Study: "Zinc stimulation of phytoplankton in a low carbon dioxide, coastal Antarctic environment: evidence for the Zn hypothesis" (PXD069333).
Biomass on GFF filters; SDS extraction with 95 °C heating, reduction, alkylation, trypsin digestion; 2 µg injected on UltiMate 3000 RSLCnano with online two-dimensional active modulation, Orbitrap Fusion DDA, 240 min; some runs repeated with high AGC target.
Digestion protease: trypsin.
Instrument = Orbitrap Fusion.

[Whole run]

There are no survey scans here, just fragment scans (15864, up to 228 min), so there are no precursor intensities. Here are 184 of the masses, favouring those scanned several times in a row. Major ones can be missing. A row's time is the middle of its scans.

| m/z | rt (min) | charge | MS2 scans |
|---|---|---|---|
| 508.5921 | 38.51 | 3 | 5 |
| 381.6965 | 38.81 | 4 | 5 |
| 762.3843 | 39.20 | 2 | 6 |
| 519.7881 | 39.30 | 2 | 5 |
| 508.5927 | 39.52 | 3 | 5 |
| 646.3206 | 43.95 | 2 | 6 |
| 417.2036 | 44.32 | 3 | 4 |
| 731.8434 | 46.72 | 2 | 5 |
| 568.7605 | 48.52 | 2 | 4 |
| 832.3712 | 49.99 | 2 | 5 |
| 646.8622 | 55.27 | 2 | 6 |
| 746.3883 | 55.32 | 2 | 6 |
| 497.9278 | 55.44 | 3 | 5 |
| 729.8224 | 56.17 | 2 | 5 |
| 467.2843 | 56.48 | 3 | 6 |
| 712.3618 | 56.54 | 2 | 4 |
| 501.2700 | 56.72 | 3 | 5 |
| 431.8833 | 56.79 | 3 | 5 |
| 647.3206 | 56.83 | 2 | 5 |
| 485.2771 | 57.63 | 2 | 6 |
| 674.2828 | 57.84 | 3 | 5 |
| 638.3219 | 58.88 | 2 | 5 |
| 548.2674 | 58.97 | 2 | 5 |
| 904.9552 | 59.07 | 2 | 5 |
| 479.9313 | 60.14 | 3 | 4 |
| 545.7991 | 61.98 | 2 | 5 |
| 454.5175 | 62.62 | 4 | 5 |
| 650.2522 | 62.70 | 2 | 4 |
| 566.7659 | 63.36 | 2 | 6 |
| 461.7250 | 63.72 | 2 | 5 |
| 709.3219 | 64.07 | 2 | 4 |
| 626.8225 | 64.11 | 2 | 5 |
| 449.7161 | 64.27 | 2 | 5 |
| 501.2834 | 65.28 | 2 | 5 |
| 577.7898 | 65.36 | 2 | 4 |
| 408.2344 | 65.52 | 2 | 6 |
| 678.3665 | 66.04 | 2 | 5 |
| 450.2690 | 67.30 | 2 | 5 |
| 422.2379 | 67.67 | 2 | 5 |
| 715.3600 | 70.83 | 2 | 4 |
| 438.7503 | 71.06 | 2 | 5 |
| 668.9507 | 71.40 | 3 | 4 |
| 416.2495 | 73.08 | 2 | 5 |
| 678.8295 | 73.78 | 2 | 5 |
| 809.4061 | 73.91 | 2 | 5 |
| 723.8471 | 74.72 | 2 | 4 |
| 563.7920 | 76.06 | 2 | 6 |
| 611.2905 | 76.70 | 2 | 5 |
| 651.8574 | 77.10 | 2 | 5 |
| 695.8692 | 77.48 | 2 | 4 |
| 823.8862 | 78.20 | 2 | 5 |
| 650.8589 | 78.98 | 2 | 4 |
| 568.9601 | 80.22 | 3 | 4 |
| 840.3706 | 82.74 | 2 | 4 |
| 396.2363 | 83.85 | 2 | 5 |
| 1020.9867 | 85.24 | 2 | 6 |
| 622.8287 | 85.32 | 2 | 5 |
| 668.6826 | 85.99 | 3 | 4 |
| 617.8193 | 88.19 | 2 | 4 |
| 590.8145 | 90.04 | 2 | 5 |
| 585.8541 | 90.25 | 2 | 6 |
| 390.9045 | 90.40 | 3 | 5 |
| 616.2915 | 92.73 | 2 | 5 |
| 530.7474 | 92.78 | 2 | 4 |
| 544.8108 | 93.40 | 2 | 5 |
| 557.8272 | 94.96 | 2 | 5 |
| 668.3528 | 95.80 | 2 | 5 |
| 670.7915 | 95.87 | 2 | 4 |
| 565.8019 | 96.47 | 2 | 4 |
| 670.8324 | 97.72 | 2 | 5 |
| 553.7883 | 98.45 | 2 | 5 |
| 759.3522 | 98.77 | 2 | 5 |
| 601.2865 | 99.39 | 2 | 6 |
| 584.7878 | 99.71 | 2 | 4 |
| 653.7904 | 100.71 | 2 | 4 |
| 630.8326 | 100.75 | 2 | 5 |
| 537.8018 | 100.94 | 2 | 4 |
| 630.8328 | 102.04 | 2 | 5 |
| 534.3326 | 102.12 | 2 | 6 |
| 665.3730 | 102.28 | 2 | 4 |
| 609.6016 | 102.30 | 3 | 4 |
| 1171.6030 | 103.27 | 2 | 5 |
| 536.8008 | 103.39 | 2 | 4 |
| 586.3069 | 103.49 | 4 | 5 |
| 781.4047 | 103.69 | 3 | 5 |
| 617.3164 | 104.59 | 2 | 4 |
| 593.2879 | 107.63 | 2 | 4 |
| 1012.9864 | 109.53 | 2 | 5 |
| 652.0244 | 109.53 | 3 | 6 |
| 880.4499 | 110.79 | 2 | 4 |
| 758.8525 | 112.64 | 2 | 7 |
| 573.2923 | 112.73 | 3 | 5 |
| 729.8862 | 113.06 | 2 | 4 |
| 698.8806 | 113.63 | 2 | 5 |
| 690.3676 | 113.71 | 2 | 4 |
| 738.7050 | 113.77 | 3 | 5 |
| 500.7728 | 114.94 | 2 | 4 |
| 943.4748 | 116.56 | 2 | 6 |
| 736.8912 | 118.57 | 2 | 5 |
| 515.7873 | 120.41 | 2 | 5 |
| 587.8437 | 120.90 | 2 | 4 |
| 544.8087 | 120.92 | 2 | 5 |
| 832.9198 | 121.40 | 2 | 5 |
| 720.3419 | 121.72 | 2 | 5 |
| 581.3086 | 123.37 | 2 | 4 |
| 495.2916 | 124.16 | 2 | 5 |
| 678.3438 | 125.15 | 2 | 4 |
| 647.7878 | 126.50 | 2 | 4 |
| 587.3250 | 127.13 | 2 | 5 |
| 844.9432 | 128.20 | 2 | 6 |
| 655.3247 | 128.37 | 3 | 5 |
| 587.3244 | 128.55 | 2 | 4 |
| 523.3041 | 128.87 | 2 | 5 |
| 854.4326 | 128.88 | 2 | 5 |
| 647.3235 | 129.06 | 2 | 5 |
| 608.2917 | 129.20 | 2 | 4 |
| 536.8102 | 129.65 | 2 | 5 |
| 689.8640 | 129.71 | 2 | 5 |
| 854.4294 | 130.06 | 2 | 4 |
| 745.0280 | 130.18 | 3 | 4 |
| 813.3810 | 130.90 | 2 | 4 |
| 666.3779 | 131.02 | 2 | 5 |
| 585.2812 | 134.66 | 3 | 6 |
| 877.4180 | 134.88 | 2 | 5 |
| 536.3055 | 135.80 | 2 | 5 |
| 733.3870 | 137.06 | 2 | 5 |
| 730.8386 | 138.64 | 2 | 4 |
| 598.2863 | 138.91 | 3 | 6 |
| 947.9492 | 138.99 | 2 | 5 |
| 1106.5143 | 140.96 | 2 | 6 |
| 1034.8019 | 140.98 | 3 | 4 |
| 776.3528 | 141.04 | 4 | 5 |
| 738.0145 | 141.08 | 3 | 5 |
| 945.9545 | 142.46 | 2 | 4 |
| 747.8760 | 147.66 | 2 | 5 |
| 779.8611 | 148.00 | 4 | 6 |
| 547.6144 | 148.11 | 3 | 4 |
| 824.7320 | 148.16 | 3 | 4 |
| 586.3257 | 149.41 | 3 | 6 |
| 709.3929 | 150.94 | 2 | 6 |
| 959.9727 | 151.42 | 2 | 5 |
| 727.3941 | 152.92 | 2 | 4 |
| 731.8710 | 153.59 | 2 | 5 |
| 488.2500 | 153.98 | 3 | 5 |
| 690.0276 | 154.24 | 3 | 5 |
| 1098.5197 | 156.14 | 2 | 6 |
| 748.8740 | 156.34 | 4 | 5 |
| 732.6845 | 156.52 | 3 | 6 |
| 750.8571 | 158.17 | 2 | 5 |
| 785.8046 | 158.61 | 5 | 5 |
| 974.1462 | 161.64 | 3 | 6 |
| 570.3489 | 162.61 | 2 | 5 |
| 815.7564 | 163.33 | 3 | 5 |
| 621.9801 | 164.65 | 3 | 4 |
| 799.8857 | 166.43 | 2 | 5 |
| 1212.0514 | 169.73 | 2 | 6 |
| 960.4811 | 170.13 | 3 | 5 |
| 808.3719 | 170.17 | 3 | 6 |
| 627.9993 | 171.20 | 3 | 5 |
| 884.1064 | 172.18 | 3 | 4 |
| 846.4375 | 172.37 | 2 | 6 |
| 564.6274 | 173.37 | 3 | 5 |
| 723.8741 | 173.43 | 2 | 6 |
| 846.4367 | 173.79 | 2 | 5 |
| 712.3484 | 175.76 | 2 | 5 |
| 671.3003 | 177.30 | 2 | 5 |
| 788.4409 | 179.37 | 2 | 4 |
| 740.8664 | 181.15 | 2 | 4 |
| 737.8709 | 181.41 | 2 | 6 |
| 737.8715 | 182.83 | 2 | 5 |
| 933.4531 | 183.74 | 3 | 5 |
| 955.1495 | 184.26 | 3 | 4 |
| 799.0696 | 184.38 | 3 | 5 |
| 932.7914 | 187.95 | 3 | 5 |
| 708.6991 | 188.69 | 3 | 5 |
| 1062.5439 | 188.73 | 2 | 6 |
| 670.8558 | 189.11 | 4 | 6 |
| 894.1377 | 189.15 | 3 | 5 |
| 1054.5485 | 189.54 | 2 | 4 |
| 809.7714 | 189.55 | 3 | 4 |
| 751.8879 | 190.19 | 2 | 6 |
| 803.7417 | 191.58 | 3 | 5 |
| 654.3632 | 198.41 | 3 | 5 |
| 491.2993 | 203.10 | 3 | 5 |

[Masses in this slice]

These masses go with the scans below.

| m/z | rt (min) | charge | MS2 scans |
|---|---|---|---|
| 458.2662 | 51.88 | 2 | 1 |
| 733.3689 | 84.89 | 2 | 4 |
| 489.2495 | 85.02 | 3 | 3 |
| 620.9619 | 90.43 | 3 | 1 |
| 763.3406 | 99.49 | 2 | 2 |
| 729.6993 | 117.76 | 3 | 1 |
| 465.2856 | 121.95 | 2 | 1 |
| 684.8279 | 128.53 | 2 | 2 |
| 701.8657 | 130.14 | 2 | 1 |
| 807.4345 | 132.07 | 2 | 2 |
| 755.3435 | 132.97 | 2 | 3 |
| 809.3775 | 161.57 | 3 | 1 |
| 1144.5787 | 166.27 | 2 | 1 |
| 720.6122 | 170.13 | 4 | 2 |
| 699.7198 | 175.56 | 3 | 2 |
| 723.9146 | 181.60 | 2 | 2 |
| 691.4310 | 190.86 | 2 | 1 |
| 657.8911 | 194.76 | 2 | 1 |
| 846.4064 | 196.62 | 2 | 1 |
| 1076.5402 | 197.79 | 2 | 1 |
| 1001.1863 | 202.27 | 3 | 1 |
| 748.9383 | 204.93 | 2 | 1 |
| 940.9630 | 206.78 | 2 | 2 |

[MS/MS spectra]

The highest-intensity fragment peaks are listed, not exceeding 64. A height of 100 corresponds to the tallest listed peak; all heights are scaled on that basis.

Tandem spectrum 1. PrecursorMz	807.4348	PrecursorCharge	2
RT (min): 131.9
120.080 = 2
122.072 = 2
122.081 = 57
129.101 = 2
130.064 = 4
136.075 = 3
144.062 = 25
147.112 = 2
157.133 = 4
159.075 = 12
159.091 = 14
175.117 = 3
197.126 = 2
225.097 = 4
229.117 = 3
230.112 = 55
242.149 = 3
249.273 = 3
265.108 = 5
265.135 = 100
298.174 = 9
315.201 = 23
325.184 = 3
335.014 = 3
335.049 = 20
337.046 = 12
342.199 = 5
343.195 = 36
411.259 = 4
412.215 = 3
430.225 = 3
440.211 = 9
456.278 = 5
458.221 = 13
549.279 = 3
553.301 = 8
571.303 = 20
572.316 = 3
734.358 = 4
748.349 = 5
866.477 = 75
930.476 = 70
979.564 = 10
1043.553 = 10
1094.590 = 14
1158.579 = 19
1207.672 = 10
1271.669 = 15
Match: TGAIIDIPVGQGM[+15.9949]LGR
How sure: 99%
Assigned peaks: {"159.075": "b_2", "175.117": "y_1", "230.112": "b_3", "242.149": "internal-GAI", "315.201": "a_4", "325.184": "b_4-H2O", "342.199": "internal-IID", "343.195": "b_4", "456.278": "b_5", "549.279": "y_5", "571.303": "b_6", "734.358": "y_7", "866.477": "y_9-CH4SO", "930.476": "y_9", "979.564": "y_10-CH4SO", "1043.553": "y_10", "1094.590": "y_11-CH4SO", "1158.579": "y_11", "1207.672": "y_12-CH4SO", "1271.669": "y_12"}

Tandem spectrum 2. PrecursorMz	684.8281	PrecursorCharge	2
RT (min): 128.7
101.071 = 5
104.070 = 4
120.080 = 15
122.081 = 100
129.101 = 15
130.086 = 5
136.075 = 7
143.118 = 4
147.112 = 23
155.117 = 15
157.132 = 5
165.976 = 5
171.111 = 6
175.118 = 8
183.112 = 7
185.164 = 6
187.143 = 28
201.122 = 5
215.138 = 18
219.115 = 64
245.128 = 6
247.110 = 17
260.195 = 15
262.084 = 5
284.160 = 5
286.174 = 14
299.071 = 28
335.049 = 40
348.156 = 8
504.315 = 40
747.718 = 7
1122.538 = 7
Match: M[+15.9949]VTC[+57.0215]EIDPFLK
How sure: 99%
Assigned peaks: {"120.080": "imm F", "129.101": "y_1-H2O", "130.086": "y_1-NH3", "147.112": "y_1", "183.112": "b_2-CH4SO", "219.115": "a_2", "247.110": "b_2", "260.195": "y_2", "284.160": "b_3-CH4SO", "348.156": "b_3", "504.315": "y_4", "1122.538": "y_9"}

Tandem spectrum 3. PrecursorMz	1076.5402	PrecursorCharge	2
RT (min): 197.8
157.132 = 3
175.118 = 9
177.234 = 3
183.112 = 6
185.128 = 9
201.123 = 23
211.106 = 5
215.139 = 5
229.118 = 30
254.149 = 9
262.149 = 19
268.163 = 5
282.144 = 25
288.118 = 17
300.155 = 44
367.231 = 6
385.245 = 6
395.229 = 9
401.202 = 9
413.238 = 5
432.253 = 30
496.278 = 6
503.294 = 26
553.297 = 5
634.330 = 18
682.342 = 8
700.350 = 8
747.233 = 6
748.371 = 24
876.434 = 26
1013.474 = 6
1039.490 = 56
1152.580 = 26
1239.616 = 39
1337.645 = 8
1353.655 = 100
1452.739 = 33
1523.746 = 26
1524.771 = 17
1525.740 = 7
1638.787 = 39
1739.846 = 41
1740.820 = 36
Match: EVALTDAVNSLYQNMAGLSR
How sure: 99%
Assigned peaks: {"157.132": "internal-AL-CO", "175.118": "y_1", "185.128": "internal-AL", "201.123": "a_2", "211.106": "b_2-H2O", "215.139": "internal-LT", "229.118": "b_2", "262.149": "y_2", "282.144": "b_3-H2O", "288.118": "internal-TDA", "300.155": "b_3", "385.245": "a_4", "395.229": "b_4-H2O", "401.202": "internal-ALTD", "413.238": "b_4", "432.253": "y_4", "496.278": "b_5-H2O", "503.294": "y_5", "634.330": "y_6", "682.342": "b_7-H2O", "700.350": "b_7", "748.371": "y_7", "876.434": "y_8", "1039.490": "y_9", "1152.580": "y_10", "1239.616": "y_11", "1353.655": "y_12", "1452.739": "y_13", "1523.746": "y_14", "1638.787": "y_15", "1739.846": "y_16"}

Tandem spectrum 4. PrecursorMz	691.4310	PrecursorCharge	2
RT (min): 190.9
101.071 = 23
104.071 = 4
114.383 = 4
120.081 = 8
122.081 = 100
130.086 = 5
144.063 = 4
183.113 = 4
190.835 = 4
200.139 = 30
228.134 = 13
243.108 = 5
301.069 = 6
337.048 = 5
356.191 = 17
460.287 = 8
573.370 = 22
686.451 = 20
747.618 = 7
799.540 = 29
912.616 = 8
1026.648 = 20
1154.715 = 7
Match: NLQNLLILTAIR
How sure: 99%
Assigned peaks: {"101.071": "imm Q", "200.139": "a_2", "228.134": "b_2", "243.108": "internal-QN", "356.191": "b_3", "460.287": "y_4", "573.370": "y_5", "686.451": "y_6", "799.540": "y_7", "912.616": "y_8", "1026.648": "y_9", "1154.715": "y_10"}

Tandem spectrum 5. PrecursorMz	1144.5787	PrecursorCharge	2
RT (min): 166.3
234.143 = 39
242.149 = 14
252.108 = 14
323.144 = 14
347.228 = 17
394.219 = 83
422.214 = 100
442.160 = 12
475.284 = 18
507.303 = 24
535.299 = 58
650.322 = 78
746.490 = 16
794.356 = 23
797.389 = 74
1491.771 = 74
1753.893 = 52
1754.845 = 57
Match: VANHIDFPDYTANELLQISK
How sure: 90%
Assigned peaks: {"234.143": "y_2", "242.149": "internal-LQ", "252.108": "internal-NH", "323.144": "internal-ANH", "347.228": "y_3", "394.219": "a_4", "422.214": "b_4", "475.284": "y_4", "507.303": "a_5", "535.299": "b_5", "650.322": "b_6", "794.356": "b_14++", "797.389": "b_7", "1491.771": "y_13", "1753.893": "y_15"}

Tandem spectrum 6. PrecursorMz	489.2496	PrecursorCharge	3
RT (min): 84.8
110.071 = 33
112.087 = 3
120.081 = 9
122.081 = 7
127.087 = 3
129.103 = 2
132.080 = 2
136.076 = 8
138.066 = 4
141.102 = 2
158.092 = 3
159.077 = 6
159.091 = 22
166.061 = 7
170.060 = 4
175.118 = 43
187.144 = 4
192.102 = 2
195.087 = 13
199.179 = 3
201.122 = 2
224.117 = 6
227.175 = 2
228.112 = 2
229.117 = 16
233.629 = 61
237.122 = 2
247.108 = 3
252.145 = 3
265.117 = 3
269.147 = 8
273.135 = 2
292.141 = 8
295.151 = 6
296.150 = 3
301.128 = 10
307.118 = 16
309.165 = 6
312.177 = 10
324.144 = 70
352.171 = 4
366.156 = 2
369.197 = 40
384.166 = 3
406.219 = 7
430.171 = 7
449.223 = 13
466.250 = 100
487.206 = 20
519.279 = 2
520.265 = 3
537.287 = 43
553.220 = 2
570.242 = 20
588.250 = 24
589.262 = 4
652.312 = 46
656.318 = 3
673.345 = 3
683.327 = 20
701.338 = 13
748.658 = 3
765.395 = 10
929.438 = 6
Match: WHYTIIDAPGHR
How sure: 98%
Assigned peaks: {"110.071": "imm H", "112.087": "imm R-NH3", "136.076": "imm Y", "158.092": "y_1-NH3", "159.091": "imm W", "175.118": "y_1", "195.087": "internal-GH", "199.179": "internal-II-CO", "201.122": "internal-ID-CO", "227.175": "internal-II", "229.117": "internal-ID", "233.629": "y_4++", "237.122": "internal-YT-CO", "247.108": "internal-YT-H2O", "265.117": "internal-YT", "269.147": "y_5++", "273.135": "internal-HY-CO", "292.141": "internal-PGH", "295.151": "y_2-NH3", "296.150": "a_2", "301.128": "internal-HY", "312.177": "y_2", "324.144": "b_2", "352.171": "y_3-NH3", "369.197": "y_3", "449.223": "y_4-NH3", "466.250": "y_4", "487.206": "b_3", "520.265": "y_5-NH3", "537.287": "y_5", "570.242": "b_4-H2O", "588.250": "b_4", "652.312": "y_6", "673.345": "a_5", "683.327": "b_5-H2O", "701.338": "b_5", "765.395": "y_7", "929.438": "b_7"}

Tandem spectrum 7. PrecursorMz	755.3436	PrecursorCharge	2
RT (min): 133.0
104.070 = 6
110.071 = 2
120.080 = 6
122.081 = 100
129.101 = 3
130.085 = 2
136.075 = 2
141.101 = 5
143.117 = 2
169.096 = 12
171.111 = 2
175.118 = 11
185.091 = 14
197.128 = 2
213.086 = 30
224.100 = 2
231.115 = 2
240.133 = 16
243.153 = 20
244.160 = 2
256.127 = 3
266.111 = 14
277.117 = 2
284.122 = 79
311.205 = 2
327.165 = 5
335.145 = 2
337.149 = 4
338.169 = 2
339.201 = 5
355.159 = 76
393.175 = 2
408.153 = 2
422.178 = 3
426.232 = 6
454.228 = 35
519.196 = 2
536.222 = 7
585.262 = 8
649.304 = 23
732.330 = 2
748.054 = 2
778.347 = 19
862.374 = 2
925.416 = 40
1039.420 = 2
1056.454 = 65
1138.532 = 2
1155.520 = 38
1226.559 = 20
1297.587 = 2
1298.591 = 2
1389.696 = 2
Match: DPAAVMFEINSC[+57.0215]R
How sure: 99%
Assigned peaks: {"120.080": "imm F", "141.101": "internal-PA-CO", "143.117": "internal-AV-CO", "169.096": "internal-PA", "171.111": "internal-AV", "175.118": "y_1", "185.091": "a_2", "213.086": "b_2", "231.115": "internal-VM", "240.133": "internal-PAA", "256.127": "a_3", "266.111": "b_3-H2O", "277.117": "internal-FE", "284.122": "b_3", "327.165": "a_4", "335.145": "y_2", "337.149": "b_4-H2O", "339.201": "internal-PAAV", "355.159": "b_4", "422.178": "y_3", "426.232": "a_5", "454.228": "b_5", "519.196": "y_4-NH3", "536.222": "y_4", "585.262": "b_6", "649.304": "y_5", "732.330": "b_7", "778.347": "y_6", "925.416": "y_7", "1039.420": "y_8-NH3", "1056.454": "y_8", "1155.520": "y_9", "1226.559": "y_10", "1297.587": "y_11", "1298.591": "y_11 iso1"}

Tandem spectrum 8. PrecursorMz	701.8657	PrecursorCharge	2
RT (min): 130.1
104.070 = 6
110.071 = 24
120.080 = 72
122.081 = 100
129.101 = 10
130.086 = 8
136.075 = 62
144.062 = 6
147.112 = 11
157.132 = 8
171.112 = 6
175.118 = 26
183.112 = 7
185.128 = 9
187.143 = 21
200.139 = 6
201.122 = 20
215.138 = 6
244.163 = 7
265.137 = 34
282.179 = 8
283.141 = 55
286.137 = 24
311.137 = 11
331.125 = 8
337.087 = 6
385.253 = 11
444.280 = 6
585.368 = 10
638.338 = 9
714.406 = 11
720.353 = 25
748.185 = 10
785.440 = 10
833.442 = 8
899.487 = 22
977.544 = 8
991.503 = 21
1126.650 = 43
Match: LGDAFNAESLPLR
How sure: 99%
Assigned peaks: {"120.080": "imm F", "171.112": "b_2", "175.118": "y_1", "286.137": "b_3", "385.253": "y_3", "585.368": "y_5", "714.406": "y_6", "785.440": "y_7", "899.487": "y_8"}

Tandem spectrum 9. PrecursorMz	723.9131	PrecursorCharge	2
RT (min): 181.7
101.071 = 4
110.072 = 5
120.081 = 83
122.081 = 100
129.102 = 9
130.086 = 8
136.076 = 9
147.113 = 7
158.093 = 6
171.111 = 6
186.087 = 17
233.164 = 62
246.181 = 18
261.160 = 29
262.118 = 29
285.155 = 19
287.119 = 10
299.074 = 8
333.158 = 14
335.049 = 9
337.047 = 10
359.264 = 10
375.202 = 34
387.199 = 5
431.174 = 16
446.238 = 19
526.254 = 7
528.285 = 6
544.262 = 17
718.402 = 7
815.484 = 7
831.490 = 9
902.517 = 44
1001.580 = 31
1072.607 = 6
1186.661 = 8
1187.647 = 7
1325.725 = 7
Match: LFNAVSVEDLIVK
How sure: 99%
Assigned peaks: {"120.081": "imm F", "129.102": "y_1-H2O", "130.086": "y_1-NH3", "147.113": "y_1", "158.093": "internal-NA-CO", "171.111": "internal-AV", "186.087": "internal-NA", "233.164": "a_2", "246.181": "y_2", "261.160": "b_2", "262.118": "internal-FN", "285.155": "internal-NAV", "359.264": "y_3", "375.202": "b_3", "431.174": "internal-SVED", "446.238": "b_4", "528.285": "b_5-NH3", "815.484": "y_7", "902.517": "y_8", "1001.580": "y_9", "1186.661": "y_11"}

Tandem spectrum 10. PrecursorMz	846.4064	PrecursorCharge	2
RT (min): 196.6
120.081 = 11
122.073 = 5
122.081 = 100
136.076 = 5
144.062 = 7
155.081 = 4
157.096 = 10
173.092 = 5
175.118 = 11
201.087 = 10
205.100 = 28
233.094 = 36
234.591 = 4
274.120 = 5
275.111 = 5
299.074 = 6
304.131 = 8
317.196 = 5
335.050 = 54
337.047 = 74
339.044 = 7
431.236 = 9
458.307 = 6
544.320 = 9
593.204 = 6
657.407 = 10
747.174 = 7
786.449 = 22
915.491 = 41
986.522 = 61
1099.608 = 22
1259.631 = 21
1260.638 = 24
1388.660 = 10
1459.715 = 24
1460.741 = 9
Match: unassigned

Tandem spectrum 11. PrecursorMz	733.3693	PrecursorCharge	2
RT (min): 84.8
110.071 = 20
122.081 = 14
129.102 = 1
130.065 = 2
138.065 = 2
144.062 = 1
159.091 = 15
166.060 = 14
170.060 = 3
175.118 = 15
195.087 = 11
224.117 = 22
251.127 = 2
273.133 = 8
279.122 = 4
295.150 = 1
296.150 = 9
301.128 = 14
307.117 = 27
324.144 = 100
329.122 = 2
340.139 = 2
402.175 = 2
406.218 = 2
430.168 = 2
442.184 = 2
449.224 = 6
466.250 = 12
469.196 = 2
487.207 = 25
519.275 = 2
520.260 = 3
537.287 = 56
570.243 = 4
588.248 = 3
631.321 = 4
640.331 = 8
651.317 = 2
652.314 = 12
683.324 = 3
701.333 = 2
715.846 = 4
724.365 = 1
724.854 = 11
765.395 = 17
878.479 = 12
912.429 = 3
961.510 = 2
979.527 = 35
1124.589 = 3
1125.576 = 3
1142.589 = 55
Same neutral mass as scan 6, at another charge and at about the same time. Recurring here: scan 6's b_3, b_4, b_5, y_1, y_4, y_5, y_6 and y_7.
Match: WHYTIIDAPGHR
How sure: 99%
Assigned peaks: {"110.071": "imm H", "159.091": "imm W", "175.118": "y_1", "195.087": "internal-GH", "273.133": "internal-HY-CO", "295.150": "y_2-NH3", "296.150": "a_2", "301.128": "internal-HY", "324.144": "b_2", "402.175": "internal-HYT", "449.224": "y_4-NH3", "466.250": "y_4", "469.196": "b_3-H2O", "487.207": "b_3", "520.260": "y_5-NH3", "537.287": "y_5", "570.243": "b_4-H2O", "588.248": "b_4", "631.321": "y_11-H2O++", "640.331": "y_11++", "652.314": "y_6", "683.324": "b_5-H2O", "701.333": "b_5", "724.365": "precursor-H2O++", "724.854": "precursor-NH3++", "765.395": "y_7", "878.479": "y_8", "961.510": "y_9-H2O", "979.527": "y_9", "1124.589": "y_10-H2O", "1142.589": "y_10"}

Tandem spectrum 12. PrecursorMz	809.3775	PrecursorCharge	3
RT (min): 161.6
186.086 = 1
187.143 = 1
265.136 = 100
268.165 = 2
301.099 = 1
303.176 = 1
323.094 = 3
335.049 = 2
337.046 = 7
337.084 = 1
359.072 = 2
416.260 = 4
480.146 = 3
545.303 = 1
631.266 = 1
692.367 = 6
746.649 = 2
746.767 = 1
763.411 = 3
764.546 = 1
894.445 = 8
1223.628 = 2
Match: ATLTDGAYHDVDSSVMAFEIAGR
How sure: 90%
Assigned peaks: {"268.165": "b_3-H2O", "303.176": "y_3", "416.260": "y_4", "545.303": "y_5", "692.367": "y_6", "763.411": "y_7", "894.445": "y_8"}

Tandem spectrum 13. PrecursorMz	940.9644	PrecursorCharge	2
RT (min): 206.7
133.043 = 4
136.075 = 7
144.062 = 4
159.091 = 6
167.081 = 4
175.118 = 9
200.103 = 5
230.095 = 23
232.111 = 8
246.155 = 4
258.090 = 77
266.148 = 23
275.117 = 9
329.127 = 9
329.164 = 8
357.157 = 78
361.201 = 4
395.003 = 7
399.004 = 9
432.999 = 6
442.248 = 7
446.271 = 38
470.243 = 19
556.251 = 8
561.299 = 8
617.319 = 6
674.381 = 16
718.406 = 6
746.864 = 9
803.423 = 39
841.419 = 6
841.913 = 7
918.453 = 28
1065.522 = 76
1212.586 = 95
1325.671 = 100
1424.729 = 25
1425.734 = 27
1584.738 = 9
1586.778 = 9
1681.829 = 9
Match: GAAPC[+57.0215]VLFFDELDSIAR
How sure: 99%
Assigned peaks: {"133.043": "imm C(cam)", "175.118": "y_1", "200.103": "b_3", "230.095": "internal-PC[+57.0215]-CO", "246.155": "y_2", "258.090": "internal-PC[+57.0215]", "329.127": "internal-APC[+57.0215]", "357.157": "internal-PC[+57.0215]V", "446.271": "y_4", "470.243": "internal-PC[+57.0215]VL", "556.251": "b_6", "561.299": "y_5", "674.381": "y_6", "803.423": "y_7", "841.419": "y_14++", "841.913": "y_14++ iso1", "918.453": "y_8", "1065.522": "y_9", "1212.586": "y_10", "1325.671": "y_11", "1424.729": "y_12", "1425.734": "y_12 iso1", "1681.829": "y_14"}

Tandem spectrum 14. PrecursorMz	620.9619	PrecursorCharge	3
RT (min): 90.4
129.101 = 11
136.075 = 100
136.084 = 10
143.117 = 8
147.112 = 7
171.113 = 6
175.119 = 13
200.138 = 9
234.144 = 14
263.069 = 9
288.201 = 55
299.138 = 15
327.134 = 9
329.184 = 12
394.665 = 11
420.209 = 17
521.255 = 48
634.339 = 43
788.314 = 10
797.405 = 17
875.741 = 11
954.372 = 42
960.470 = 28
Match: M[+15.9949]DDKQPGIYYITGESK
How sure: 99%
Assigned peaks: {"129.101": "y_1-H2O", "136.075": "imm Y", "143.117": "internal-GI-CO", "147.112": "y_1", "171.113": "internal-GI", "234.144": "y_2", "263.069": "b_2", "299.138": "internal-YY-CO", "327.134": "internal-YY", "394.665": "b_7++", "420.209": "y_4", "521.255": "y_5", "634.339": "y_6", "797.405": "y_7", "960.470": "y_8"}

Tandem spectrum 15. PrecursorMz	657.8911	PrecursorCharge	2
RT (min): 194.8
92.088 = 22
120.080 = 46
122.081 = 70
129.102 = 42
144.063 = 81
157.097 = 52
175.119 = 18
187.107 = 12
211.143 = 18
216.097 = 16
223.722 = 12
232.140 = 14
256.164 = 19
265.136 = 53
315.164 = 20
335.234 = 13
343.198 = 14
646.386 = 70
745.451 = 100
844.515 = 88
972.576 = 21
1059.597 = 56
Match: GVVSQVVSTILGR
How sure: 99%
Assigned peaks: {"129.102": "a_2", "157.097": "b_2", "175.119": "y_1", "187.107": "internal-VS", "216.097": "internal-SQ", "232.140": "y_2", "256.164": "b_3", "315.164": "internal-VSQ", "343.198": "b_4", "646.386": "y_6", "745.451": "y_7", "844.515": "y_8", "972.576": "y_9", "1059.597": "y_10"}

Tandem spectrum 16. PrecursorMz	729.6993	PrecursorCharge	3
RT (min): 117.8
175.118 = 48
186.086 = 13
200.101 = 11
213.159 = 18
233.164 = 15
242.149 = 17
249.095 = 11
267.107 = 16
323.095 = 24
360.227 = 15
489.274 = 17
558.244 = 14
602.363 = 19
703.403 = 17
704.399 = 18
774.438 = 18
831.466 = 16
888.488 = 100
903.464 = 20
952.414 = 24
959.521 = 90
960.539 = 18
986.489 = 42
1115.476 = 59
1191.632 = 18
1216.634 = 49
Match: LC[+57.0215]ESHPVEYIAGGATLNSIR
How sure: 99%
Assigned peaks: {"175.118": "y_1", "186.086": "internal-AGG", "242.149": "internal-IAG", "489.274": "y_4", "558.244": "b_9++", "602.363": "y_5", "703.403": "y_6", "774.438": "y_7", "831.466": "y_8", "888.488": "y_9", "952.414": "b_8", "959.521": "y_10", "1115.476": "b_9"}

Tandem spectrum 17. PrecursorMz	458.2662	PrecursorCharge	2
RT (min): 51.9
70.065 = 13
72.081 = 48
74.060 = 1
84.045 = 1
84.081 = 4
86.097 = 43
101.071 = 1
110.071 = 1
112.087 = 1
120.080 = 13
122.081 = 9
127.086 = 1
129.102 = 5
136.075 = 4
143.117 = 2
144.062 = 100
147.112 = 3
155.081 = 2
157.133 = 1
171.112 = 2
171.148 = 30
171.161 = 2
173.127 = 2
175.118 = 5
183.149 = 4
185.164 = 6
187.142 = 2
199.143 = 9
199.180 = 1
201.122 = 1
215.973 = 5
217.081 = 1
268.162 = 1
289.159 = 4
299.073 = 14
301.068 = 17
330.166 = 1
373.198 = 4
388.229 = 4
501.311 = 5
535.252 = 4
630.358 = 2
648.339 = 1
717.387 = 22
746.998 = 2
Match: VVSELVGGR
How sure: 99%
Assigned peaks: {"72.081": "imm V", "84.045": "imm E-H2O", "86.097": "imm L/I", "112.087": "imm R-NH3", "171.148": "a_2", "175.118": "y_1", "199.143": "b_2", "217.081": "internal-SE", "268.162": "b_3-H2O", "289.159": "y_3", "330.166": "internal-SEL", "388.229": "y_4", "501.311": "y_5", "630.358": "y_6", "717.387": "y_7"}

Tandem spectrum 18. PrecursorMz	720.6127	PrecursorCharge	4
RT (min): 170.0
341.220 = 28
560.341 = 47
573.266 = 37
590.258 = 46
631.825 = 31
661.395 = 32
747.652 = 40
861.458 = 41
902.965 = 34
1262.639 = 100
Match: NMISGSAQADVALLM[+15.9949]VPADGNFTTAIQK
How sure: 55%
Runners-up: NM[+15.9949]ISGSAQADVALLMVPADGNFTTAIQK (confidence 5%); something unlisted (confidence 40%)
Assigned peaks (best match): {"560.341": "y_5", "590.258": "b_6", "631.825": "y_12++", "661.395": "y_6", "1262.639": "y_12"}

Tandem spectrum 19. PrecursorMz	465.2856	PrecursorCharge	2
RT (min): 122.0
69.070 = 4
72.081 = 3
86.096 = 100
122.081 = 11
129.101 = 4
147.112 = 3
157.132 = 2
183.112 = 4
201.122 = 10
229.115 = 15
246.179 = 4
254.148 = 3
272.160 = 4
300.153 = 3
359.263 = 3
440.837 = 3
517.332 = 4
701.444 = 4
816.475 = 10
Match: IDALSALVK
How sure: 99%
Assigned peaks: {"72.081": "imm V", "86.096": "imm L/I", "129.101": "y_1-H2O", "147.112": "y_1", "201.122": "a_2", "229.115": "b_2", "246.179": "y_2", "272.160": "a_3", "300.153": "b_3", "359.263": "y_3", "517.332": "y_5", "701.444": "y_7", "816.475": "y_8"}

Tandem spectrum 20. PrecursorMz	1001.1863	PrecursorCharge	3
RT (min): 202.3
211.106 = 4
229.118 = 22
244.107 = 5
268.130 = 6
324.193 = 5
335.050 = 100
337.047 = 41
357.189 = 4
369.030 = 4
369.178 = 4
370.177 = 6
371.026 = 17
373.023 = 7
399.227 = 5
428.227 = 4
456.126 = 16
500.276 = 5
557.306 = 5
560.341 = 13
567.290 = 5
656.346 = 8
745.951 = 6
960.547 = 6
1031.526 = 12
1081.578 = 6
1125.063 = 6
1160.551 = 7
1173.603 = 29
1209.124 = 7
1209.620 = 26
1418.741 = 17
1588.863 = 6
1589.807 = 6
Match: EVLGWAPSTTLEEGLGYTHTWITAQIK
How sure: 90%
Assigned peaks: {"211.106": "b_2-H2O", "229.118": "b_2", "324.193": "b_3-H2O", "399.227": "b_4", "428.227": "internal-LGWA", "560.341": "y_5", "567.290": "b_5-H2O", "656.346": "b_6", "960.547": "y_8", "1081.578": "y_19++", "1125.063": "y_20++", "1173.603": "y_21++", "1209.124": "y_22++", "1418.741": "y_12", "1588.863": "y_14"}

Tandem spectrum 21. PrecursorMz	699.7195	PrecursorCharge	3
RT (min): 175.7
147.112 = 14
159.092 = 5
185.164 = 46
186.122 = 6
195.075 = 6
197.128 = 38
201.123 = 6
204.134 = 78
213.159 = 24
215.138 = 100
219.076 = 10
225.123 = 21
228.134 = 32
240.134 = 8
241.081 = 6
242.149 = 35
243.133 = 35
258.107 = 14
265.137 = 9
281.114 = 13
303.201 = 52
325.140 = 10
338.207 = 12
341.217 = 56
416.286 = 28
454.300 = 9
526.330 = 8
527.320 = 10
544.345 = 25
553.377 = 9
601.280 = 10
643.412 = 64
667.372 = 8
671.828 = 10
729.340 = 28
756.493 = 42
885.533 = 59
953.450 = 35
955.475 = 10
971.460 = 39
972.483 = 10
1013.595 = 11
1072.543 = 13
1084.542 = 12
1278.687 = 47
Match: EILQKEDDLQEIVQLVGK
How sure: 99%
Assigned peaks: {"147.112": "y_1", "185.164": "internal-IV-CO", "186.122": "y_2-H2O", "204.134": "y_2", "213.159": "internal-IV", "215.138": "a_2", "225.123": "b_2-H2O", "228.134": "internal-VQ", "242.149": "internal-LQ", "243.133": "b_2", "258.107": "internal-QE", "303.201": "y_3", "338.207": "b_3-H2O", "341.217": "internal-IVQ", "416.286": "y_4", "454.300": "internal-IVQL", "527.320": "y_5-NH3", "544.345": "y_5", "643.412": "y_6", "756.493": "y_7", "885.533": "y_8", "953.450": "b_8-H2O", "971.460": "b_8", "1013.595": "y_9", "1084.542": "b_9"}

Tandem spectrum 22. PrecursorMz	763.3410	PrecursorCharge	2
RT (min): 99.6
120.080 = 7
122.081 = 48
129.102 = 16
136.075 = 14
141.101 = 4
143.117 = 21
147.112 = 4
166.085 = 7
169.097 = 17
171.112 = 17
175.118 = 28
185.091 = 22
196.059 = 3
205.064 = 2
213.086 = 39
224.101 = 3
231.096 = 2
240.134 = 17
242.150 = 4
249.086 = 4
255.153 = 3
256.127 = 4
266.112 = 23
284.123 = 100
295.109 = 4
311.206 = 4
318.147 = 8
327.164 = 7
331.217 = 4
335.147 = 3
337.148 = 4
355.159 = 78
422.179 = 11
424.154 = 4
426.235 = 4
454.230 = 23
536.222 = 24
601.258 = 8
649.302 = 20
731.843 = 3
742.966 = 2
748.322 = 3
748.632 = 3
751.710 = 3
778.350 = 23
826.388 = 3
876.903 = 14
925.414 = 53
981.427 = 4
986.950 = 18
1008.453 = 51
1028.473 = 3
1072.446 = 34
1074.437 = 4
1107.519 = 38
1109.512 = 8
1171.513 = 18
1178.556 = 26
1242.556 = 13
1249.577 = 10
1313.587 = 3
Relative to scan 7, this peptide measures about 15.99 Da heavier. The peaks in common include that scan's b_5, y_1, y_2, y_3, y_4, y_5, y_6 and y_7. Moved by the same mass: that scan's b_6 to 601.258, b_7 to 748.322, y_8 to 1072.446, y_9 to 1171.513, y_10 to 1242.556.
Match: DPAAVM[+15.9949]FEINSC[+57.0215]R
How sure: 99%
Assigned peaks: {"120.080": "imm F", "141.101": "internal-PA-CO", "143.117": "internal-AV-CO", "169.097": "internal-PA", "171.112": "internal-AV", "175.118": "y_1", "185.091": "a_2", "213.086": "b_2", "240.134": "internal-PAA", "242.150": "internal-AAV", "256.127": "a_3", "266.112": "b_3-H2O", "284.123": "b_3", "295.109": "internal-M[+15.9949]F", "318.147": "internal-AVM[+15.9949]", "327.164": "a_4", "335.147": "y_2", "337.148": "b_4-H2O", "355.159": "b_4", "422.179": "y_3", "424.154": "internal-M[+15.9949]FE", "426.235": "a_5", "454.230": "b_5", "536.222": "y_4", "601.258": "b_6", "649.302": "y_5", "748.322": "b_7", "778.350": "y_6", "925.414": "y_7", "1008.453": "y_8-CH4SO", "1072.446": "y_8", "1107.519": "y_9-CH4SO", "1171.513": "y_9", "1178.556": "y_10-CH4SO", "1242.556": "y_10", "1313.587": "y_11"}

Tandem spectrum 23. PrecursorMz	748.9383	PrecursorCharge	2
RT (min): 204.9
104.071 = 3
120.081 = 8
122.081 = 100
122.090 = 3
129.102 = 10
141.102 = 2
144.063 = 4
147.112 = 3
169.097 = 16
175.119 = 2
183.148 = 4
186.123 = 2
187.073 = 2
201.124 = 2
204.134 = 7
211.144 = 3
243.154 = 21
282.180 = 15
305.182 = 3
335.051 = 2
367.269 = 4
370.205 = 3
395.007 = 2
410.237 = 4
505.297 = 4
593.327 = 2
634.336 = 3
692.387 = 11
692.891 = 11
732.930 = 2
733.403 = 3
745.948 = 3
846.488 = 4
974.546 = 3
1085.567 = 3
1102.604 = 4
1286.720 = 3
Match: IPAIQELVQSLTGK
How sure: 99%
Assigned peaks: {"129.102": "y_1-H2O", "147.112": "y_1", "183.148": "a_2", "186.123": "y_2-H2O", "204.134": "y_2", "211.144": "b_2", "282.180": "b_3", "305.182": "y_3", "410.237": "internal-PAIQ", "505.297": "y_5", "692.387": "y_13++", "692.891": "y_13++ iso1", "974.546": "y_9", "1085.567": "y_10-NH3", "1102.604": "y_10", "1286.720": "y_12"}

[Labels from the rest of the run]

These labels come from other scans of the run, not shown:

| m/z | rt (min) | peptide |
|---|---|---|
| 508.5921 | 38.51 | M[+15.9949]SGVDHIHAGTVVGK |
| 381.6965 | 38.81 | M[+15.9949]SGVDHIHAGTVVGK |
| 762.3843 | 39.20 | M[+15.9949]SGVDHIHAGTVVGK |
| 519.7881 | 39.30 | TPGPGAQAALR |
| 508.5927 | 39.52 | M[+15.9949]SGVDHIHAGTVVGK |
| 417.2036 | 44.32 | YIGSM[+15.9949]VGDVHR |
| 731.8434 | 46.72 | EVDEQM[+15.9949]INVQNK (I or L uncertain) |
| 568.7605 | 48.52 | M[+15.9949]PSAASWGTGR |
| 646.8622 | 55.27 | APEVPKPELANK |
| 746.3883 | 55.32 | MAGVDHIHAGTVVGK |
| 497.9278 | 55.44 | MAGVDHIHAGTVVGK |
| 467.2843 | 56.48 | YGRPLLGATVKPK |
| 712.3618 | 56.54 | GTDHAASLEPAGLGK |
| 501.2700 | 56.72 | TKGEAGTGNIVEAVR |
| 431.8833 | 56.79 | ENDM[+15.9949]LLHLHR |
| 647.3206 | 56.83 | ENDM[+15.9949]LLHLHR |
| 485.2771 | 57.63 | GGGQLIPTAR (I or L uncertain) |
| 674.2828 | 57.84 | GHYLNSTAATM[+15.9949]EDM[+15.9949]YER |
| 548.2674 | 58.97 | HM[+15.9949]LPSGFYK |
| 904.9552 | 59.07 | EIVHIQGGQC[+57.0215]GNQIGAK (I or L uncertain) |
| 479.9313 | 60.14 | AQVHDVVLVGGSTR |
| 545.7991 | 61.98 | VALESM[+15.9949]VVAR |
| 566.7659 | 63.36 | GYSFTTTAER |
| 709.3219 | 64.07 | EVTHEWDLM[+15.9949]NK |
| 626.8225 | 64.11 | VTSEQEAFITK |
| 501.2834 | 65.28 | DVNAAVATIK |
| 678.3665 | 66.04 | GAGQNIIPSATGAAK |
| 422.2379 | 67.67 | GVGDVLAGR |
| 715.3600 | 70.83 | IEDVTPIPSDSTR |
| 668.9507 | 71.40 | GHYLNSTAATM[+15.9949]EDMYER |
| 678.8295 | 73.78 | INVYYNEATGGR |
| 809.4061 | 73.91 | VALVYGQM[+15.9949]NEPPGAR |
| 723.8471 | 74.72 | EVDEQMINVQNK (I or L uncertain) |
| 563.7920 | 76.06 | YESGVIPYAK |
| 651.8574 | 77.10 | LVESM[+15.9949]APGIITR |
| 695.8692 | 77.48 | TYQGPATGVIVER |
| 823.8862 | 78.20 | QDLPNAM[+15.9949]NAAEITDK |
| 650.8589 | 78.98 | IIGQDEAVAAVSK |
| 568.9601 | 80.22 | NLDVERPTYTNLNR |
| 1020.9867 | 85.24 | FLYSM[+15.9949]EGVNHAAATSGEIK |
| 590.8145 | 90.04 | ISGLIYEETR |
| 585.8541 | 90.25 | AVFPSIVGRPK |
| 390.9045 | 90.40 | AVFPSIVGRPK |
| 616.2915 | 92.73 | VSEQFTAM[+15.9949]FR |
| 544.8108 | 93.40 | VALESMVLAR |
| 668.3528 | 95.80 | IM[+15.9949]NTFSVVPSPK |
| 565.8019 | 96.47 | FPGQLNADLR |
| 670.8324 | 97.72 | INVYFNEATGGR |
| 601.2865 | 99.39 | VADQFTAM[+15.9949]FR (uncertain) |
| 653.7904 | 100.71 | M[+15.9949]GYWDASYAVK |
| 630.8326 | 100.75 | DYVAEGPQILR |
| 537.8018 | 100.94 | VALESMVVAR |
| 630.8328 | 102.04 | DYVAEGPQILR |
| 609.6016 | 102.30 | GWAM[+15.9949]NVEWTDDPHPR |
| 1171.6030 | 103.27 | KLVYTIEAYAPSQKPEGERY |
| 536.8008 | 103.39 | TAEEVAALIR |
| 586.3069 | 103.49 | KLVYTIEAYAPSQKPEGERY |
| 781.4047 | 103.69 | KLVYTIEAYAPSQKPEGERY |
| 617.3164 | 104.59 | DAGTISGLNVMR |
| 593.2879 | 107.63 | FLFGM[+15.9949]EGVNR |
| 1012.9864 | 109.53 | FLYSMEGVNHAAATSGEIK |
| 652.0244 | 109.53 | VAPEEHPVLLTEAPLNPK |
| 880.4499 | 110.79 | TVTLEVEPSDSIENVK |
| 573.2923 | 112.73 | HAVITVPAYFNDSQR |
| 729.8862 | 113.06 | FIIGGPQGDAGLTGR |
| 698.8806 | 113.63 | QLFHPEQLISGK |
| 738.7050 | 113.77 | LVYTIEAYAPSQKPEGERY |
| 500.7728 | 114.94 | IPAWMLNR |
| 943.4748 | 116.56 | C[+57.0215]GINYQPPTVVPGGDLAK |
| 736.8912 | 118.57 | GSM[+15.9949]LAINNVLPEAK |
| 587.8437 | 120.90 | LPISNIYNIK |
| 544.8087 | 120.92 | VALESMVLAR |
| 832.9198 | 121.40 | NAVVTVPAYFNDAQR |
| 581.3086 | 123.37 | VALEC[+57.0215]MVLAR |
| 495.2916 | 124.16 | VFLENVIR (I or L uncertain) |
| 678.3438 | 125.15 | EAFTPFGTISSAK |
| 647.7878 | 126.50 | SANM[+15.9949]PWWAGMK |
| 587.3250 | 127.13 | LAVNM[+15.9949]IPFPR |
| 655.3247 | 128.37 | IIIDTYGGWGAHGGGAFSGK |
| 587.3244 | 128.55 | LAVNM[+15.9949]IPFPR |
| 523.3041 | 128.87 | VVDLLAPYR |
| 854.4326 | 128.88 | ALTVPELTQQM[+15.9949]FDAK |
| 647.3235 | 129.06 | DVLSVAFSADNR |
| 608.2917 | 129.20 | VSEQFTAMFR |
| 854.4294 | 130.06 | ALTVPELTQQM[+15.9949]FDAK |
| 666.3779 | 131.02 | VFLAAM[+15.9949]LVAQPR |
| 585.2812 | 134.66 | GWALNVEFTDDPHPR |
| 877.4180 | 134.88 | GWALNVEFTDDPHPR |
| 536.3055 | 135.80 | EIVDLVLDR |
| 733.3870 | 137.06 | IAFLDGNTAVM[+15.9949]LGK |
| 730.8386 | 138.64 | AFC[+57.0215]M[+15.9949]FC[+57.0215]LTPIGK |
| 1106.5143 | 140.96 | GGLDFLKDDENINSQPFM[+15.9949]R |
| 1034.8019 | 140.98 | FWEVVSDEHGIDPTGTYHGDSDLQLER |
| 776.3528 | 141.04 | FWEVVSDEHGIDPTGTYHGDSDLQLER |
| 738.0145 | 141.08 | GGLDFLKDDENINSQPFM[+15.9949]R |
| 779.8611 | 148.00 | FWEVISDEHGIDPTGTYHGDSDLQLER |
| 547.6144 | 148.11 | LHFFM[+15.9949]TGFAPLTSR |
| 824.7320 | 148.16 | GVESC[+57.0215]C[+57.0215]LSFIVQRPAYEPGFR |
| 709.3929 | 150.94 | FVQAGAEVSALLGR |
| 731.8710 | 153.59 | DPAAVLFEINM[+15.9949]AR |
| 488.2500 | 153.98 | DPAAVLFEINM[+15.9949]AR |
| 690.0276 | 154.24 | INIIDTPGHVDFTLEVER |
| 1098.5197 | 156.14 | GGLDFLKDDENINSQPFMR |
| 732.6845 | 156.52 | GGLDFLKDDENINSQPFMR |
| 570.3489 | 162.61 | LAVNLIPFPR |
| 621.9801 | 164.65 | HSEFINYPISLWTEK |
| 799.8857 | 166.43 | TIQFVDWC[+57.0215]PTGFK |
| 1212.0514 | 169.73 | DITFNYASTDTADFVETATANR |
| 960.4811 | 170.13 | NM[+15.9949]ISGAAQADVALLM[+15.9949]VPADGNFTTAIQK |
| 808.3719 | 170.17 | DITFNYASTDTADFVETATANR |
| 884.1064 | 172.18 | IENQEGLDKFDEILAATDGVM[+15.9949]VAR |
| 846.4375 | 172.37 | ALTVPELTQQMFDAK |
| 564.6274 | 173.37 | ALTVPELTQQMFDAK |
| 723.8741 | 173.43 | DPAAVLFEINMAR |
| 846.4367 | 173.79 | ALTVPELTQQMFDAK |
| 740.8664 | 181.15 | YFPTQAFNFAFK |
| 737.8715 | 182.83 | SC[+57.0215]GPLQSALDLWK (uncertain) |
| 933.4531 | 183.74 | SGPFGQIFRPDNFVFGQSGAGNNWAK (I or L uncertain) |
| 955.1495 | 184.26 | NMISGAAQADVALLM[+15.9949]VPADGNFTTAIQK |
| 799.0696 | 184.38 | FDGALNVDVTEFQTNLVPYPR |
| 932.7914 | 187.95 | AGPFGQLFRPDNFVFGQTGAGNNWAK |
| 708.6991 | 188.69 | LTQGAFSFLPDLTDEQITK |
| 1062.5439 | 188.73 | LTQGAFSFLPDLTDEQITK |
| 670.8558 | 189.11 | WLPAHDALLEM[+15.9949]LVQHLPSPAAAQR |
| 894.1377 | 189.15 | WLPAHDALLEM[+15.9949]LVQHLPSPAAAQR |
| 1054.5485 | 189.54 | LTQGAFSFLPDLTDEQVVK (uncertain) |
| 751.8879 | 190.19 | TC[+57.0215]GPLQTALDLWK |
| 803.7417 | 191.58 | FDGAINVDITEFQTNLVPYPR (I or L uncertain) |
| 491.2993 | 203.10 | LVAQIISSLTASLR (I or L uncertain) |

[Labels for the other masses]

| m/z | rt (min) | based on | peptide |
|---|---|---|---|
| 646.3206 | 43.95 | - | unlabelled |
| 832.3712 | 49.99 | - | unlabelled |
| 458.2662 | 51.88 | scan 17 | VVSELVGGR |
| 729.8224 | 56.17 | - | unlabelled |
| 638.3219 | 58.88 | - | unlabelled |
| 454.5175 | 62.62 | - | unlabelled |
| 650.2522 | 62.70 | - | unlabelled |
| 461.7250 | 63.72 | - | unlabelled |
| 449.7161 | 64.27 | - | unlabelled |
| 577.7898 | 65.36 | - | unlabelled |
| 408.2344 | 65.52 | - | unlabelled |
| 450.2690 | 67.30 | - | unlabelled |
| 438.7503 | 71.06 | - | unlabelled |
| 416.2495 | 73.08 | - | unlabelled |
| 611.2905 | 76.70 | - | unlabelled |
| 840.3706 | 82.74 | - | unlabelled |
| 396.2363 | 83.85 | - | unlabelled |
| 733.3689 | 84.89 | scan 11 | WHYTIIDAPGHR |
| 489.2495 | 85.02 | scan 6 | WHYTIIDAPGHR |
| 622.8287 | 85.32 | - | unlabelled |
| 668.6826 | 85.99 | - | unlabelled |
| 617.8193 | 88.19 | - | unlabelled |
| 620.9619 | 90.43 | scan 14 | M[+15.9949]DDKQPGIYYITGESK |
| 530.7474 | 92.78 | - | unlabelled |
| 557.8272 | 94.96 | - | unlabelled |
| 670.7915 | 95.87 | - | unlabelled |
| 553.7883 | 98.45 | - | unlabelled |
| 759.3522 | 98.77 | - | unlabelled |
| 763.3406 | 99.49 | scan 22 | DPAAVM[+15.9949]FEINSC[+57.0215]R |
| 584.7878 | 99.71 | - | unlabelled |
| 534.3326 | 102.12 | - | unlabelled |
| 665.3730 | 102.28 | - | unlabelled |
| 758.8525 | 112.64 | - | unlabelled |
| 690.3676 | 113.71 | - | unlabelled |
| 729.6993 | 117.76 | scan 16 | LC[+57.0215]ESHPVEYIAGGATLNSIR |
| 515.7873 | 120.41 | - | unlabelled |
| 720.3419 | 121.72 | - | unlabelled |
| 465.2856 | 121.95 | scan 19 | IDALSALVK |
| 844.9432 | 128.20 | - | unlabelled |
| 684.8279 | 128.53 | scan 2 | M[+15.9949]VTC[+57.0215]EIDPFLK |
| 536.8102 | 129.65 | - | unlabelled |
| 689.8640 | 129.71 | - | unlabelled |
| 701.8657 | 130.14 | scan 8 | LGDAFNAESLPLR |
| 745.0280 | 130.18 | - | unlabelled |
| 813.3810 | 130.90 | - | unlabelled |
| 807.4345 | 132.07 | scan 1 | TGAIIDIPVGQGM[+15.9949]LGR |
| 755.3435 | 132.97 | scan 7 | DPAAVMFEINSC[+57.0215]R |
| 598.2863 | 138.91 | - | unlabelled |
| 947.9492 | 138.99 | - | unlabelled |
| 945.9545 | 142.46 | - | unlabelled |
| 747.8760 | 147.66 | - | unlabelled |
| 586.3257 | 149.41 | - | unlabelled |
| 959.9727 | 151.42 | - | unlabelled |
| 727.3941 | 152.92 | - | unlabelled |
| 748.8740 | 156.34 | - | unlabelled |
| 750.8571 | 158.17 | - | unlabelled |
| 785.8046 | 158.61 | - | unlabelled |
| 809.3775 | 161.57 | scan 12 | ATLTDGAYHDVDSSVMAFEIAGR |
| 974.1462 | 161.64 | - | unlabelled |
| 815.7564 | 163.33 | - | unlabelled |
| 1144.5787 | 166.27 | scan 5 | VANHIDFPDYTANELLQISK |
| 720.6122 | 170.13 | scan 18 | NMISGSAQADVALLM[+15.9949]VPADGNFTTAIQK (uncertain) |
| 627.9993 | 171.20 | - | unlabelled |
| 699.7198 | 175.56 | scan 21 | EILQKEDDLQEIVQLVGK |
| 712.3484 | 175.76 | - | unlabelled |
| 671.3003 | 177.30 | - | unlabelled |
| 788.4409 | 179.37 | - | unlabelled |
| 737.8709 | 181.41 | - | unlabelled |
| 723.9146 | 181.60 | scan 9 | LFNAVSVEDLIVK |
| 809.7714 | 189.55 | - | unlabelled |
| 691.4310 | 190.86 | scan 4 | NLQNLLILTAIR |
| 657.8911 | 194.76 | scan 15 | GVVSQVVSTILGR |
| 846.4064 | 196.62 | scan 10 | unlabelled |
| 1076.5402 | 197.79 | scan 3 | EVALTDAVNSLYQNMAGLSR |
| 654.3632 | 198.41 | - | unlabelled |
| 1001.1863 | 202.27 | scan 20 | EVLGWAPSTTLEEGLGYTHTWITAQIK |
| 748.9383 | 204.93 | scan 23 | IPAIQELVQSLTGK |
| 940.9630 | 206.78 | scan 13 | GAAPC[+57.0215]VLFFDELDSIAR |